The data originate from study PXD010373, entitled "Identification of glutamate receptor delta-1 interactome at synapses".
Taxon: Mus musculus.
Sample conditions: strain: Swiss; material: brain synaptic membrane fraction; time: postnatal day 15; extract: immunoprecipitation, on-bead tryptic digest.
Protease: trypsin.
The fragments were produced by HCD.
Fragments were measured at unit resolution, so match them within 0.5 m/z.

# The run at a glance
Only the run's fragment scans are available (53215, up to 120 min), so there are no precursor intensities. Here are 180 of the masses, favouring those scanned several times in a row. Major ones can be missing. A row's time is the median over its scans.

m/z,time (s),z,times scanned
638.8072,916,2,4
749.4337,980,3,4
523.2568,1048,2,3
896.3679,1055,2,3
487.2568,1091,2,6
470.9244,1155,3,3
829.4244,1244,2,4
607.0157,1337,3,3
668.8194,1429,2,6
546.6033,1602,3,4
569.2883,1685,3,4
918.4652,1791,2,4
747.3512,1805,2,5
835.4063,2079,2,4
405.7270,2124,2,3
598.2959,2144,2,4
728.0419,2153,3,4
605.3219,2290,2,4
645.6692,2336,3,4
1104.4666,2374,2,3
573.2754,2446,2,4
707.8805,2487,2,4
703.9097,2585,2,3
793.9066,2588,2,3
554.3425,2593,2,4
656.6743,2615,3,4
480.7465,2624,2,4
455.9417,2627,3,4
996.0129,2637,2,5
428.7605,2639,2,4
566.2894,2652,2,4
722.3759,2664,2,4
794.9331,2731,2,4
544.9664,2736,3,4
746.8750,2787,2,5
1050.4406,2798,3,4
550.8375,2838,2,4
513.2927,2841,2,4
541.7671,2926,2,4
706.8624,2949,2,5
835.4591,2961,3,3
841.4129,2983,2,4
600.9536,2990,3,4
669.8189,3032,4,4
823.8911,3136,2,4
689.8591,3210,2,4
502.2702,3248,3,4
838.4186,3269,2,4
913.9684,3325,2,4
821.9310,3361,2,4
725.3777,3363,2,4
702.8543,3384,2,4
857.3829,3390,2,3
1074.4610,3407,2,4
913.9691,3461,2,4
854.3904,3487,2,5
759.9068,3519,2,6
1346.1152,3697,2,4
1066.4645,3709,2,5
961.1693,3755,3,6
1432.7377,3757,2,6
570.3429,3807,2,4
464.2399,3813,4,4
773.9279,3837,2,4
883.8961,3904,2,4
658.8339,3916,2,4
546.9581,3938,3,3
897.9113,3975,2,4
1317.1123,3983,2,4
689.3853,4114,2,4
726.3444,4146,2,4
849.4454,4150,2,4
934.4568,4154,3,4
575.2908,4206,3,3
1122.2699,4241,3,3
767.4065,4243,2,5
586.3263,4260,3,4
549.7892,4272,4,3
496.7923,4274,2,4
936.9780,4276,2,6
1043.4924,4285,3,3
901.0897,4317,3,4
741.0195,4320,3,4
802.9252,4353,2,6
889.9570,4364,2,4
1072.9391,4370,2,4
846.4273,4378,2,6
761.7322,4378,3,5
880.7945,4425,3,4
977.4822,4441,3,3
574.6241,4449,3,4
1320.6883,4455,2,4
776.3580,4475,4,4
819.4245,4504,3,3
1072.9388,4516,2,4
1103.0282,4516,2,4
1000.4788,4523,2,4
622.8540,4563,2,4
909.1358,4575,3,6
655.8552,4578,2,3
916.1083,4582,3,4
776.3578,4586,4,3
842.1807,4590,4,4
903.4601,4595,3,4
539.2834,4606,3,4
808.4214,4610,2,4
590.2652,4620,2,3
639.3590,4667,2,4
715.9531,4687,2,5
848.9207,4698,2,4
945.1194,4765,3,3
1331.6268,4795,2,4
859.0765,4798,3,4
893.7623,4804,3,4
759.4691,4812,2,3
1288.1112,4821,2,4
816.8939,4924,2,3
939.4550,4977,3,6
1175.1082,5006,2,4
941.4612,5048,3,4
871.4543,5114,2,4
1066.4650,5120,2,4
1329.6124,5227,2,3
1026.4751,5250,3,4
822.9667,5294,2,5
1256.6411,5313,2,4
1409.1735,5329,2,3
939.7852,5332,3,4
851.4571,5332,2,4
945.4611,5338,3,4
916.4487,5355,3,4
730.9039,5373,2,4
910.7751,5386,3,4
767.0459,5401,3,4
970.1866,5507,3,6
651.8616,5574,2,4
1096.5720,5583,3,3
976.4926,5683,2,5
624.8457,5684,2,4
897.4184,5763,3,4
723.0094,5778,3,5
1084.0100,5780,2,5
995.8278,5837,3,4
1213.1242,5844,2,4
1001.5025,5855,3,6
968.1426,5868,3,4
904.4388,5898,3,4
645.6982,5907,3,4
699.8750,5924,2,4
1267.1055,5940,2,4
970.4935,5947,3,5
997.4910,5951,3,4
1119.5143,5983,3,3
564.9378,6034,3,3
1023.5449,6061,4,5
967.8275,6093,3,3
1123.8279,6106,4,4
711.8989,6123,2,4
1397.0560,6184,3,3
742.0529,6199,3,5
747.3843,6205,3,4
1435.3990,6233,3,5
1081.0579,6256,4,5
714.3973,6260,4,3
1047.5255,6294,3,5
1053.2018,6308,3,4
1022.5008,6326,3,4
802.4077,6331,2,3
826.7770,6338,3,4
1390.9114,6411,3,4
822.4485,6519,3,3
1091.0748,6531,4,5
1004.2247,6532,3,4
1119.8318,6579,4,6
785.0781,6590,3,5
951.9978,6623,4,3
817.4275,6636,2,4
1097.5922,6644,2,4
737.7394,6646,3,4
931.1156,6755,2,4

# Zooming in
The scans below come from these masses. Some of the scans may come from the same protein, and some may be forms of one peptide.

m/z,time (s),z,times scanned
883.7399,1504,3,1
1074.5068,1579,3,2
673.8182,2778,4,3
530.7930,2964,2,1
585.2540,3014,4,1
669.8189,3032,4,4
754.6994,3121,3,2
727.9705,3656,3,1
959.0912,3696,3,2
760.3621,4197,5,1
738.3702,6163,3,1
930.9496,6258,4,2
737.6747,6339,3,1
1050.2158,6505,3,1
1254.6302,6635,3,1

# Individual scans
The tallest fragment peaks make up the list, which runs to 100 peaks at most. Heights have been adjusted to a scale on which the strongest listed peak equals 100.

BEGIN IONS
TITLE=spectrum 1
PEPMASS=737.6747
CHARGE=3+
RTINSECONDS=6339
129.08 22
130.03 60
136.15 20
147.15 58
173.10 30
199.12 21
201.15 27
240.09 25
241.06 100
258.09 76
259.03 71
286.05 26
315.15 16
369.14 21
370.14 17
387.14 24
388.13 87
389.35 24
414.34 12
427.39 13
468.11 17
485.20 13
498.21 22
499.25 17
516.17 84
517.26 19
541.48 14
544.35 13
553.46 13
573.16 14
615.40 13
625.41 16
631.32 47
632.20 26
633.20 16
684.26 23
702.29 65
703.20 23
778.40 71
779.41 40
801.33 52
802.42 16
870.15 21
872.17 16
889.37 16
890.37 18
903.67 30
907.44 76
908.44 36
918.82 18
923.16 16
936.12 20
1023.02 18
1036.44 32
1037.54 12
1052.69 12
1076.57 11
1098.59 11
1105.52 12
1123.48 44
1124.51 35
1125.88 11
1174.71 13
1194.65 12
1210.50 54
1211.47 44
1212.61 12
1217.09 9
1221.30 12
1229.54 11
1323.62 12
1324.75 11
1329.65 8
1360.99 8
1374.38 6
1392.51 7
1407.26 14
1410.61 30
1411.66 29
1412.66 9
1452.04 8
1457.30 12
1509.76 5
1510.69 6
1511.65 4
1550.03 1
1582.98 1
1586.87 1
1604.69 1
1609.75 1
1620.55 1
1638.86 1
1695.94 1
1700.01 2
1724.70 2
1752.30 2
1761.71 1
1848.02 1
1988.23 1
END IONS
Suggested sequence: [+42.0106]-SEEQWVSLSSEEFDQLQK
Match probability: 0.99
Annotation: 129.08 [y1-18]; 130.03 [b1]; 147.15 [y1]; 241.06 [b2-18]; 258.09 [y2-17]; 388.13 [b3]; 498.21 [b4-18 or y4-18]; 516.17 [b4]; 517.26 [b4 isotope]; 553.46 [y9-18^2+]; 631.32 [y5]; 684.26 [b5-18]; 702.29 [b5]; 703.20 [b5 isotope]; 778.40 [y6]; 779.41 [y6 isotope]; 801.33 [b6]; 802.42 [b6 isotope]; 889.37 [y7-18]; 890.37 [y7-17]; 907.44 [y7]; 908.44 [y7 isotope]; 1036.44 [y8]; 1037.54 [y8 isotope]; 1105.52 [y9-18]; 1123.48 [y9]; 1124.51 [y9 isotope]; 1210.50 [y10]; 1211.47 [y10 isotope]; 1323.62 [y11]; 1324.75 [y11 isotope]; 1392.51 [y12-18]; 1410.61 [y12]; 1411.66 [y12 isotope]; 1509.76 [y13]; 1510.69 [y13 isotope]; 1695.94 [y14]

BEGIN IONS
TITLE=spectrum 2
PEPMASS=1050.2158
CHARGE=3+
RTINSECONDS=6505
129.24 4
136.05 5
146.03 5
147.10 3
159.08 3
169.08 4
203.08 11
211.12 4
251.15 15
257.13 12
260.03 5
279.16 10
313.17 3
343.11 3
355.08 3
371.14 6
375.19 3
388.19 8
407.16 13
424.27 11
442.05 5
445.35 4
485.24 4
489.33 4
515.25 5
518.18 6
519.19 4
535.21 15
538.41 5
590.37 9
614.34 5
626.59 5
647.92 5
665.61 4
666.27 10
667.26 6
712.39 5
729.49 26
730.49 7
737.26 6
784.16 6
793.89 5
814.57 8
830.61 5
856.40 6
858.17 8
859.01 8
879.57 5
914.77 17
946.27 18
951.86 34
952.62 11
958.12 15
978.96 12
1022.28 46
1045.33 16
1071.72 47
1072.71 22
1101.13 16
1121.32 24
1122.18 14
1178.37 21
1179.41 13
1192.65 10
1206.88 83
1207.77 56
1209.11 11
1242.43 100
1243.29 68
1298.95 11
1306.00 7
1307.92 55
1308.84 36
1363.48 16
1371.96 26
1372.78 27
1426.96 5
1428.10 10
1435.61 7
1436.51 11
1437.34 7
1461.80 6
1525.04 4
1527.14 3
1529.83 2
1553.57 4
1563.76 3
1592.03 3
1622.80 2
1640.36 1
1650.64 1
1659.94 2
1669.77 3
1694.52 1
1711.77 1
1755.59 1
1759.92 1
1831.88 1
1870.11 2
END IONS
Suggested sequence: FMQQMAGNVVSQLSGLPVWREVTTQLTK
Match probability: 0.99
Annotation: 129.24 [y1-18]; 159.08 [imm(W)]; 251.15 [a2]; 279.16 [b2]; 407.16 [b3]; 489.33 [y4]; 518.18 [b4-17]; 535.21 [b4]; 538.41 [y9^2+]; 590.37 [y5]; 666.27 [b5]; 729.49 [y12^2+]; 737.26 [b6]; 814.57 [y14^2+]; 858.17 [y15^2+]; 914.77 [y16^2+]; 978.96 [y17^2+]; 1022.28 [y18^2+]; 1071.72 [y19^2+]; 1121.32 [y20^2+]; 1178.37 [y21^2+]; 1206.88 [y22^2+]; 1242.43 [y23^2+]; 1298.95 [y24-18^2+]; 1307.92 [y24^2+]; 1371.96 [y25^2+]; 1426.96 [y26-18^2+]; 1435.61 [y26^2+]

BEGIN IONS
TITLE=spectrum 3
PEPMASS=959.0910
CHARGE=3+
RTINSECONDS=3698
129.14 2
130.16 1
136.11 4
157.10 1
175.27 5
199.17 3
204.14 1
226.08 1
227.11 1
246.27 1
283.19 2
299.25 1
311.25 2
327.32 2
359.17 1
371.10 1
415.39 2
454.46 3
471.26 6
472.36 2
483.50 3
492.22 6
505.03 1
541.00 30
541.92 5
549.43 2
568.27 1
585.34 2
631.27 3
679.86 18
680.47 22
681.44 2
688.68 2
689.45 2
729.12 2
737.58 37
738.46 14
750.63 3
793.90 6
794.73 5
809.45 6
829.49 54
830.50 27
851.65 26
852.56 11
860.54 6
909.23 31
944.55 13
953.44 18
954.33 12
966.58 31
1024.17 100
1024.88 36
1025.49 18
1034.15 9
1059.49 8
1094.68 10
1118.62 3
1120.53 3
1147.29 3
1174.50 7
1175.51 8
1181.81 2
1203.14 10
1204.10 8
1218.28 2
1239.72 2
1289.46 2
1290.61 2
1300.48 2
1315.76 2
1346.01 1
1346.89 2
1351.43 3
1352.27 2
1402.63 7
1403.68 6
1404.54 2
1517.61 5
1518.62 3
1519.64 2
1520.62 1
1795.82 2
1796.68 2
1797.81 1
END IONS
Suggested sequence: YFINRDRDYDDIDDDDPFNPQAR
Match probability: 0.99
Annotation: 175.27 [y1]; 283.19 [a2]; 311.25 [b2]; 415.39 [y7^2+]; 471.26 [y4]; 472.36 [y4 isotope]; 483.50 [b7^2+]; 541.00 [b8^2+]; 585.34 [y5]; 679.86 [b10^2+]; 737.58 [b11^2+]; 793.90 [b12^2+]; 809.45 [b6]; 829.49 [y7]; 830.50 [y7 isotope]; 851.65 [b13^2+]; 909.23 [b14^2+]; 944.55 [y8]; 953.44 [p-18^3+]; 966.58 [b15^2+]; 1024.17 [b16^2+]; 1024.88 [y17-18^2+]; 1034.15 [y17^2+]; 1059.49 [y9]; 1174.50 [y10]; 1203.14 [b19^2+]; 1289.46 [y11]; 1290.61 [y11 isotope]; 1402.63 [y12]; 1403.68 [y12 isotope]; 1517.61 [y13]; 1518.62 [y13 isotope]; 1795.82 [y15]

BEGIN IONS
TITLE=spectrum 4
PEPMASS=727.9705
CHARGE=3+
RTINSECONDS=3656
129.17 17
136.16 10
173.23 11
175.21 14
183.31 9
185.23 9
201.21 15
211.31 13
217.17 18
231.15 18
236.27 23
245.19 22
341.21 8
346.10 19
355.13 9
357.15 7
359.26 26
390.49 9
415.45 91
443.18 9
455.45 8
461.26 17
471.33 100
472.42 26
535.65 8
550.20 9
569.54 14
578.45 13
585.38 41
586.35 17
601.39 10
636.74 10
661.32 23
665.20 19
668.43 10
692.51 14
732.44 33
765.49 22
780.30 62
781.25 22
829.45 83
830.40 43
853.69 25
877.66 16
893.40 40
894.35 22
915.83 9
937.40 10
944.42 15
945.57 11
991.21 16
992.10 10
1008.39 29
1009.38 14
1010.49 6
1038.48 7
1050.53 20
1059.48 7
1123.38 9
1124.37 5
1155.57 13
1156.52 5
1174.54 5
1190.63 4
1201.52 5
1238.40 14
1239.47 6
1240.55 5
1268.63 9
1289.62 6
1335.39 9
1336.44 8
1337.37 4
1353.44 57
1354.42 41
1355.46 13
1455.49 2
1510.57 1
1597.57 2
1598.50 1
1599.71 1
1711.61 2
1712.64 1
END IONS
Relative to scan 3, the neutral mass is about 693.36 Da lighter. Recurring here: that scan's y4, y5, y7, y7^2+, y8, y9, y10 and y11.
Suggested sequence: DRDYDDIDDDDPFNPQAR
Match probability: 0.99
Annotation: 136.16 [imm(Y)]; 175.21 [y1]; 236.27 [y4^2+]; 357.15 [y3-17]; 359.26 [a3]; 415.45 [y7^2+]; 471.33 [y4]; 472.42 [y4 isotope]; 550.20 [b4]; 585.38 [y5]; 586.35 [y5 isotope]; 636.74 [y11-17^2+ or y11-18^2+]; 665.20 [b5]; 668.43 [b11-18^2+]; 732.44 [y6]; 780.30 [b6]; 781.25 [b6 isotope]; 829.45 [y7]; 830.40 [y7 isotope]; 893.40 [b7]; 894.35 [b7 isotope]; 944.42 [y8]; 945.57 [y8 isotope]; 1008.39 [b8]; 1009.38 [b8 isotope]; 1059.48 [y9]; 1123.38 [b9]; 1124.37 [b9 isotope]; 1174.54 [y10]; 1238.40 [b10]; 1239.47 [b10 isotope]; 1289.62 [y11]; 1353.44 [b11]; 1354.42 [b11 isotope]; 1597.57 [b13]; 1598.50 [b13 isotope]; 1711.61 [b14]; 1712.64 [b14 isotope]

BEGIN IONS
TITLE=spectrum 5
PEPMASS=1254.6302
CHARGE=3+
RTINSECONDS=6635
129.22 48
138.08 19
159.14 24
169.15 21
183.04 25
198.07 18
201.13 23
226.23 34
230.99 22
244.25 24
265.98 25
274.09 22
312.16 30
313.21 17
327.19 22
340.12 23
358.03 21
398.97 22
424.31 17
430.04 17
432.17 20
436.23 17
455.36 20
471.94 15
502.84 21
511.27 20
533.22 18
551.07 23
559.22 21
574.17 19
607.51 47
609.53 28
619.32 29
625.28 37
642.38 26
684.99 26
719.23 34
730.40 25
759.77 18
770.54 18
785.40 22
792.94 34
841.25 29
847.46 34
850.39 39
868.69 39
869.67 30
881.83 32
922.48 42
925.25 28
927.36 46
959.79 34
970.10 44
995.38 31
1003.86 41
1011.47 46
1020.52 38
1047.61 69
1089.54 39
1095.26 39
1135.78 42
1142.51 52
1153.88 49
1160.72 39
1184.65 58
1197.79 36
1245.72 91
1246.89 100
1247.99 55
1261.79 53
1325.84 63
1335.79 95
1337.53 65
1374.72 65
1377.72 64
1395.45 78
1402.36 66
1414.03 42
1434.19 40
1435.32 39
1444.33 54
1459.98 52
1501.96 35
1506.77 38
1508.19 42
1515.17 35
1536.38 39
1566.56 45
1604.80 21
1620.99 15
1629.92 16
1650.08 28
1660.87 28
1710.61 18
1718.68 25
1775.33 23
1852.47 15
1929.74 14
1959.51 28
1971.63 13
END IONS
Suggested sequence: unknown

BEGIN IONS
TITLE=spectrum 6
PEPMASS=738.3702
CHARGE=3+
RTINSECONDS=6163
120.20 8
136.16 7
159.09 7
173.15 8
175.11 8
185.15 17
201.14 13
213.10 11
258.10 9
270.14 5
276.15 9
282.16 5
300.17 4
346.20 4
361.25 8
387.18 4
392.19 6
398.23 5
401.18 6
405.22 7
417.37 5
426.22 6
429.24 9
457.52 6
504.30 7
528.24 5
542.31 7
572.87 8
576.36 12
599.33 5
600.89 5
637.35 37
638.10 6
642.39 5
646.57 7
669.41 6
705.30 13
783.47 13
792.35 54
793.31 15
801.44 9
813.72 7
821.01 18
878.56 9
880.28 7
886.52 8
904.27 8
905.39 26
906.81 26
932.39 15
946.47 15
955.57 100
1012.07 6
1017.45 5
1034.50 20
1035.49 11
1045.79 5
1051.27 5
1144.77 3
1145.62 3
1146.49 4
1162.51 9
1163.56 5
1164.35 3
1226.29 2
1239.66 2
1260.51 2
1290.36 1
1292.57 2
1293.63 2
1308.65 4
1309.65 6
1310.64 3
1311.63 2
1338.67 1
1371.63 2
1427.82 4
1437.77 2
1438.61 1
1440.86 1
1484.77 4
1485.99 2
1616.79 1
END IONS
Suggested sequence: VLSIESFGAFQELSENTWR
Match probability: 0.99
Annotation: 159.09 [imm(W)]; 175.11 [y1]; 185.15 [a2]; 213.10 [b2]; 282.16 [b3-18]; 300.17 [b3]; 361.25 [y2]; 542.31 [b5]; 572.87 [y9-18^2+]; 576.36 [y4]; 705.30 [y5]; 792.35 [y6]; 793.31 [y6 isotope]; 886.52 [b9-18]; 905.39 [y7]; 1017.45 [y8-17]; 1034.50 [y8]; 1035.49 [y8 isotope]; 1162.51 [y9]; 1163.56 [y9 isotope]; 1308.65 [b12]; 1309.65 [y10]; 1310.64 [y10 isotope]; 1437.77 [y12]; 1438.61 [y12 isotope]

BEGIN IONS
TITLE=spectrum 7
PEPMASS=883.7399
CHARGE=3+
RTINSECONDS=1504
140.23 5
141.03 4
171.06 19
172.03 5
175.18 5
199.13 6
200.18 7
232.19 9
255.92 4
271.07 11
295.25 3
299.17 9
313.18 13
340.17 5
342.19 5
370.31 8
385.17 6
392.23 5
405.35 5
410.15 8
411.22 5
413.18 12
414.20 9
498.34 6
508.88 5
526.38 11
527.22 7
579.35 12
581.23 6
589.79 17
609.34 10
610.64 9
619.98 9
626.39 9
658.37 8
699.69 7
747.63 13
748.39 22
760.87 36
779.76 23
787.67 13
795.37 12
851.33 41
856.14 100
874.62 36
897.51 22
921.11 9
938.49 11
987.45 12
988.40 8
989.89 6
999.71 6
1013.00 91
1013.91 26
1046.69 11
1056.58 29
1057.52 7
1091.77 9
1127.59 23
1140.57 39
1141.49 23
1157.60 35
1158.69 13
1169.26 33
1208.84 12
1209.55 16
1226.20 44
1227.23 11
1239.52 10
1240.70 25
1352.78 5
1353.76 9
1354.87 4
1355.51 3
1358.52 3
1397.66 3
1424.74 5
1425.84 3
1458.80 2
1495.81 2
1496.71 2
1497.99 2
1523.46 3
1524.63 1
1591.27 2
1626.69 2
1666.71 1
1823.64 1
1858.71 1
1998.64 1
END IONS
Suggested sequence: VVNGPASPSESTSEEPGSQPEHSPSR
Match probability: 0.90
Annotation: 171.06 [a2]; 175.18 [y1]; 199.13 [b2]; 295.25 [b3-18]; 313.18 [b3]; 370.31 [b4]; 508.88 [y14^3+]; 589.79 [y11^2+]; 760.87 [y22^3+]; 779.76 [y23^3+]; 856.14 [y16^2+]; 921.11 [y17^2+ or b19^2+]; 938.49 [b10]; 1013.00 [y19^2+]; 1056.58 [y20^2+]; 1091.77 [y21^2+]; 1140.57 [y22^2+]; 1169.26 [y23^2+]; 1226.20 [y24^2+]

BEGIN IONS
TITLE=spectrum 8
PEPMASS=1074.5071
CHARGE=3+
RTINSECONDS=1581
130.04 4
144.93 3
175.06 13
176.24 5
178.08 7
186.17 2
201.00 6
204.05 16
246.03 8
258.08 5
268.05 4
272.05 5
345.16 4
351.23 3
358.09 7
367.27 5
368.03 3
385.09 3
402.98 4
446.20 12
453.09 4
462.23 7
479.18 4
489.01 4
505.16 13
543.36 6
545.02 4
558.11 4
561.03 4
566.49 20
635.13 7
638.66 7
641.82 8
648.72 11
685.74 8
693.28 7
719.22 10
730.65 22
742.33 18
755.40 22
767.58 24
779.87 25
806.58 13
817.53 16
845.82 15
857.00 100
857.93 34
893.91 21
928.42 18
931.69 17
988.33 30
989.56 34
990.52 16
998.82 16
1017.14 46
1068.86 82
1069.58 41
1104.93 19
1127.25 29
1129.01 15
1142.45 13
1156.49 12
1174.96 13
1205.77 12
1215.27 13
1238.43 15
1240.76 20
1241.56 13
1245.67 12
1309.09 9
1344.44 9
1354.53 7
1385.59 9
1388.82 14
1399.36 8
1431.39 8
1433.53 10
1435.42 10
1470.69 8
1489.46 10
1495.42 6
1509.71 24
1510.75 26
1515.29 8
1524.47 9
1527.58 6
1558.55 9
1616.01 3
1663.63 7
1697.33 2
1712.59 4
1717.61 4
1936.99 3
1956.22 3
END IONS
Suggested sequence: VTREQQPEAEVGGQPGPSQDSTSHASDTVAR
Match probability: 0.99
Annotation: 175.06 [y1]; 201.00 [b2]; 246.03 [y2]; 345.16 [y3]; 446.20 [y4]; 543.36 [y5-18]; 566.49 [y11^2+]; 719.22 [y7]; 742.33 [b6]; 755.40 [b14^2+]; 779.87 [y15^2+]; 857.00 [y17^2+]; 988.33 [b19^2+]; 1068.86 [p-18^3+]; 1174.96 [b23-18^2+ or b23-17^2+]; 1240.76 [y25^2+]; 1388.82 [b27^2+]; 1433.53 [y28^2+]; 1509.71 [b14]; 1515.29 [b30-18^2+]; 1524.47 [b30^2+]; 1558.55 [y15]; 1663.63 [b16]; 1712.59 [y17]

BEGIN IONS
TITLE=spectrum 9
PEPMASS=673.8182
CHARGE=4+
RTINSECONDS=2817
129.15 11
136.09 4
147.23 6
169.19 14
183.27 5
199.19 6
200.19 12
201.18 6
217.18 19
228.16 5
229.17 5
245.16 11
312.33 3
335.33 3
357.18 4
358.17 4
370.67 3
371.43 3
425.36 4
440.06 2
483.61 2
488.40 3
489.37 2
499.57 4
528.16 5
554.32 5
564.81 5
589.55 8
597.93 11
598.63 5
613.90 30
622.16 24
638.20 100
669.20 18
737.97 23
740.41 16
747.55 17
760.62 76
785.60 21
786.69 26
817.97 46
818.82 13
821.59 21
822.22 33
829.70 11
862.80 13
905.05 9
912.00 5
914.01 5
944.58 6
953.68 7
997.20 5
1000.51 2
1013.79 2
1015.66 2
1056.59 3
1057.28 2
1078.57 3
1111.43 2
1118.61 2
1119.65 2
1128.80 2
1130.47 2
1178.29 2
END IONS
Suggested sequence: GSPPPTYSPSMRPTYM[+15.9949]SVADEHLR
Match probability: 0.50
Alternatives: GSPPPTYSPSM[+15.9949]RPTYMSVADEHLR (prob. 0.45)
Annotation (first sequence): 136.09 [imm(Y)]; 335.33 [y5^2+]; 370.67 [y6^2+]; 425.36 [y3]; 554.32 [y4]; 740.41 [y6]; 785.60 [y20^3+]; 817.97 [y21^3+]; 905.05 [y15^2+]; 997.20 [y17^2+]; 1078.57 [y18^2+]

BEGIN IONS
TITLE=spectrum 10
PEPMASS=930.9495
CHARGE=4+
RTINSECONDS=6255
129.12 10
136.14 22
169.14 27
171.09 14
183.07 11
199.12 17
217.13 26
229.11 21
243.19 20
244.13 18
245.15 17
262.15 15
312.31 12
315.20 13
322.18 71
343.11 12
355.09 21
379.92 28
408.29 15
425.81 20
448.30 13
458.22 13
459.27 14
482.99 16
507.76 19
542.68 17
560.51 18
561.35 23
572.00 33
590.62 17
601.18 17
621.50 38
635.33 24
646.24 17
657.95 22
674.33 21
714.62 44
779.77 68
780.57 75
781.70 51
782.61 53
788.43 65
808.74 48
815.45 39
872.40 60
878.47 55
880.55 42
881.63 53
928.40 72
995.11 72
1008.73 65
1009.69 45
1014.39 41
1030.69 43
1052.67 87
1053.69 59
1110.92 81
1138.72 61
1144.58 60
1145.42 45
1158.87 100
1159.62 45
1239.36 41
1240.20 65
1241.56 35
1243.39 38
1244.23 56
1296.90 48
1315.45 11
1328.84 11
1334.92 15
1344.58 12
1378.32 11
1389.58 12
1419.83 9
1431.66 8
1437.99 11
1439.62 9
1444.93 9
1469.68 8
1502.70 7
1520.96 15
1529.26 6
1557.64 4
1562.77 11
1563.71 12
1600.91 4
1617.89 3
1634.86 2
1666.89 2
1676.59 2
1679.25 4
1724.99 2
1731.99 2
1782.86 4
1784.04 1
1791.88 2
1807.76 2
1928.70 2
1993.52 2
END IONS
Suggested sequence: FHYLLNPEQVFNLDNGGPTPGLNFFHDTPDFR via the M+2 peak
Match probability: 0.75
Alternatives: FHYLLNPEQVFNLDN[+0.9840]GGPTPGLNFFHDTPDFR via the M+1 peak (prob. 0.05)
Annotation (first sequence): 136.14 [imm(Y)]; 322.18 [y2]; 448.30 [b3]; 507.76 [b8^2+]; 561.35 [b4]; 572.00 [b9^2+]; 621.50 [b10^2+]; 635.33 [y5]; 674.33 [b5]; 788.43 [b6]; 808.74 [b13^2+]; 995.11 [y18^2+]; 1014.39 [b8]; 1052.67 [y19^2+]; 1239.36 [y22^2+]; 1241.56 [b10]; 1502.70 [b12]; 1562.77 [y13]; 1563.71 [y13 isotope]

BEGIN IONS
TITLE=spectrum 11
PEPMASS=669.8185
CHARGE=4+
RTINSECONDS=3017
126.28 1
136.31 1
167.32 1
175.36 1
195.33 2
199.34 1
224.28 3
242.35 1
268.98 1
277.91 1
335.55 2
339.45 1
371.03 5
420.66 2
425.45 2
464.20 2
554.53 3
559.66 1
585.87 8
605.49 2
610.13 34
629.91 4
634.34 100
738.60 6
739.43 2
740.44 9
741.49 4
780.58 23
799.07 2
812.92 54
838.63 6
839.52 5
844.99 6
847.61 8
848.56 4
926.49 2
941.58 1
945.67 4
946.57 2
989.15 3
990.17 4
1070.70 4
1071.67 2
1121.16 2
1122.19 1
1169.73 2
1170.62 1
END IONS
Suggested sequence: GSPPPTYSPSMRPTYMSVADEHLR
Match probability: 0.90
Annotation: 224.28 [b3-18]; 371.03 [y6^2+]; 554.53 [y4]; 629.91 [b12^2+]; 740.44 [y6]; 741.49 [y6 isotope]; 945.67 [y16^2+]; 989.15 [y17^2+]; 1070.70 [y18^2+]; 1121.16 [y19^2+]

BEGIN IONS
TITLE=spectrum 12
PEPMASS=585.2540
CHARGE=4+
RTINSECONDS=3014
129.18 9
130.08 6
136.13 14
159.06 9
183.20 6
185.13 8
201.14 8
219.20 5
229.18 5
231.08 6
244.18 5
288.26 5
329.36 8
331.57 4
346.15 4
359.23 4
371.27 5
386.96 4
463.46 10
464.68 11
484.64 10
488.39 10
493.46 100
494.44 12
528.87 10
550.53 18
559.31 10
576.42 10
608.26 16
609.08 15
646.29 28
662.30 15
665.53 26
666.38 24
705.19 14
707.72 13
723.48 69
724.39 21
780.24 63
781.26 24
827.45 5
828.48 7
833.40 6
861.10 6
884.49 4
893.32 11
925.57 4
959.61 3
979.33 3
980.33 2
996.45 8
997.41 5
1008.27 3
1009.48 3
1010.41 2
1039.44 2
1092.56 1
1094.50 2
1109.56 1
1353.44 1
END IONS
Compared with scan 4, the neutral mass is about 156.10 Da heavier. Shared peaks include scan 4's b5, b7 and b11. Shifted by that mass, divided by the ion's charge: that scan's y7^2+ to 493.46 (y8^2+ here).
Suggested sequence: DRDYDDIDDDDPFNPQARR
Match probability: 0.99
Annotation: 136.13 [imm(Y)]; 244.18 [a2]; 359.23 [a3]; 371.27 [y6^2+]; 493.46 [y8^2+]; 550.53 [b4 or y9^2+]; 608.26 [y10^2+]; 665.53 [b5]; 723.48 [y12^2+ or y6-18]; 780.24 [y13^2+ or b6]; 828.48 [y14-18^2+]; 893.32 [b7]; 1353.44 [b11]

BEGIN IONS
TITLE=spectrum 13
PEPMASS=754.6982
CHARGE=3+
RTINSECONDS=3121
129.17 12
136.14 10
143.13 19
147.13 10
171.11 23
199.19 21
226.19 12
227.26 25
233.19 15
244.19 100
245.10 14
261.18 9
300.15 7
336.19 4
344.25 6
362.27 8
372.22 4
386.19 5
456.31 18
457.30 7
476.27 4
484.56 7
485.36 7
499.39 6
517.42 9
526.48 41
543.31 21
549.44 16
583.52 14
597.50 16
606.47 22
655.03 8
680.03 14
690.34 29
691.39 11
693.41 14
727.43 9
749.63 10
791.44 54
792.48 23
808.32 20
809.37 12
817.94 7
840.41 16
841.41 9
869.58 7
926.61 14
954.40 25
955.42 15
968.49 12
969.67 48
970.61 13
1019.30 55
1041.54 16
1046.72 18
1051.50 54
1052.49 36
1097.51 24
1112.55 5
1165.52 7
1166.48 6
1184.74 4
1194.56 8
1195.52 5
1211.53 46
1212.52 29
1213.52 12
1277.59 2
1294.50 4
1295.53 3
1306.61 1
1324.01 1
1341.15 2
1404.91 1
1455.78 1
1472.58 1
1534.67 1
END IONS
Suggested sequence: VASQVHAFQENPYTFSPDPK
Match probability: 0.99
Annotation: 129.17 [y1-18]; 136.14 [imm(Y)]; 143.13 [a2]; 147.13 [y1]; 171.11 [b2]; 226.19 [y2-18]; 244.19 [y2]; 386.19 [b4]; 456.31 [y4]; 485.36 [b5]; 526.48 [y9^2+]; 543.31 [y5]; 549.44 [b10^2+]; 583.52 [y10^2+]; 597.50 [b11-18^2+]; 606.47 [b11^2+]; 655.03 [b12^2+]; 690.34 [y6]; 691.39 [y6 isotope]; 693.41 [b7]; 727.43 [b13-18^2+]; 791.44 [y7]; 792.48 [y7 isotope]; 840.41 [b8]; 841.41 [b8 isotope]; 954.40 [y8]; 955.42 [y8 isotope]; 968.49 [b9]; 1046.72 [y18^2+]; 1051.50 [y9]; 1052.49 [y9 isotope]; 1097.51 [b10]; 1165.52 [y10]; 1166.48 [y10 isotope]; 1194.56 [b11-17]; 1195.52 [b11-17 isotope]; 1211.53 [b11]; 1212.52 [b11 isotope]; 1277.59 [y11-17]; 1294.50 [y11]; 1295.53 [y11 isotope]

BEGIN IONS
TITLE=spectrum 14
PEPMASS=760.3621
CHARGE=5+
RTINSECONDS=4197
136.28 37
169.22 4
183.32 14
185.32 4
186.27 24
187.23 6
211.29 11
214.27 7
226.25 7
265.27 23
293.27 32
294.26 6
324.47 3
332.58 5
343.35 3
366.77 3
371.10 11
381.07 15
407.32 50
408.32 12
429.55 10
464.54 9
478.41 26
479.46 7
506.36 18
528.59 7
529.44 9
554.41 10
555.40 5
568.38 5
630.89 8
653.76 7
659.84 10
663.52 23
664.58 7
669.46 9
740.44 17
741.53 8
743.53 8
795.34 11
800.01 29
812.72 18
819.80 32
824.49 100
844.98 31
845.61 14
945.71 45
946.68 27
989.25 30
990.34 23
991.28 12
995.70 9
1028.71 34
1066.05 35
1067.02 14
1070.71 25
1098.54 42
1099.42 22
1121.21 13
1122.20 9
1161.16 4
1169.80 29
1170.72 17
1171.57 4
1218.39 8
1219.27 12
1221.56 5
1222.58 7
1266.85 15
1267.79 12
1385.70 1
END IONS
Suggested sequence: unassigned

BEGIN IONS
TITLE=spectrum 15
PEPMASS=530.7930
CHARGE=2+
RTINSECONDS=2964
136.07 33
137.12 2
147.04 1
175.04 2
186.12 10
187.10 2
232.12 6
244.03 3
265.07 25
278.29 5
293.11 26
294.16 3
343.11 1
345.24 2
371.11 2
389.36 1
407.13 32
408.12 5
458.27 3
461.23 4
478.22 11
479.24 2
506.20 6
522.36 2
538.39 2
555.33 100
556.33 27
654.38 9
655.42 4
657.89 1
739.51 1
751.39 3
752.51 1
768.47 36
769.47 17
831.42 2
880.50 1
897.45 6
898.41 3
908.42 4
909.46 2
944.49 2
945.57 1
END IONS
Suggested sequence: YENVPLIGR
Match probability: 0.99
Annotation: 232.12 [y2]; 265.07 [a2]; 278.29 [y5^2+]; 293.11 [b2]; 345.24 [y3]; 407.13 [b3]; 408.12 [b3 isotope]; 458.27 [y4]; 478.22 [a4]; 506.20 [b4]; 538.39 [y5-17]; 555.33 [y5]; 556.33 [y5 isotope]; 654.38 [y6]; 655.42 [y6 isotope]; 751.39 [y7-17]; 752.51 [y7-17 isotope]; 768.47 [y7]; 769.47 [y7 isotope]; 897.45 [y8]; 898.41 [y8 isotope]

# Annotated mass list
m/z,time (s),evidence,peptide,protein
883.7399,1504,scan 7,VVNGPASPSESTSEEPGSQPEHSPSR,Kndc1
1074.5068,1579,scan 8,VTREQQPEAEVGGQPGPSQDSTSHASDTVAR,Kndc1
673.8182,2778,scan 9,GSPPPTYSPSMRPTYM[+15.9949]SVADEHLR (site uncertain),Ttyh2
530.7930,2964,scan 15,YENVPLIGR,Ttyh2
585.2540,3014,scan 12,DRDYDDIDDDDPFNPQARR,Ttyh2
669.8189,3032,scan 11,GSPPPTYSPSMRPTYMSVADEHLR,Ttyh2
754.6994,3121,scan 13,VASQVHAFQENPYTFSPDPK,Kndc1
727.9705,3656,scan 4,DRDYDDIDDDDPFNPQAR,Ttyh2
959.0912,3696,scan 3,YFINRDRDYDDIDDDDPFNPQAR,Ttyh2
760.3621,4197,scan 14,unknown,-
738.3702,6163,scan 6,VLSIESFGAFQELSENTWR,Kndc1
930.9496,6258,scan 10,FHYLLNPEQVFNLDNGGPTPGLNFFHDTPDFR via the M+2 peak (uncertain),Dgkg
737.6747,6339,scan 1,[+42.0106]-SEEQWVSLSSEEFDQLQK,Dgkg
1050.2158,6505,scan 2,FMQQMAGNVVSQLSGLPVWREVTTQLTK,Ttyh2
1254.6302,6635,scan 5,unknown,-

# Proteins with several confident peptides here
- Scans 1 and 10: 2 peptides of Diacylglycerol kinase gamma (Dgkg, Q91WG7). These scans cover residues 2-19 and 452-483 of its 788 residues.
- Scans 2, 3, 4, 9, 11, 12 and 15: 6 peptides of Protein tweety homolog 2 (Ttyh2, Q3TH73). These scans cover residues 173-200, 416-439 and 494-526 of its 532 residues.
- Scans 6, 7, 8 and 13: 4 peptides of Kinase non-catalytic C-lobe domain-containing protein 1 (Kndc1, Q0KK55). These scans cover residues 198-216, 945-970, 1028-1058 and 1671-1690 of its 1742 residues.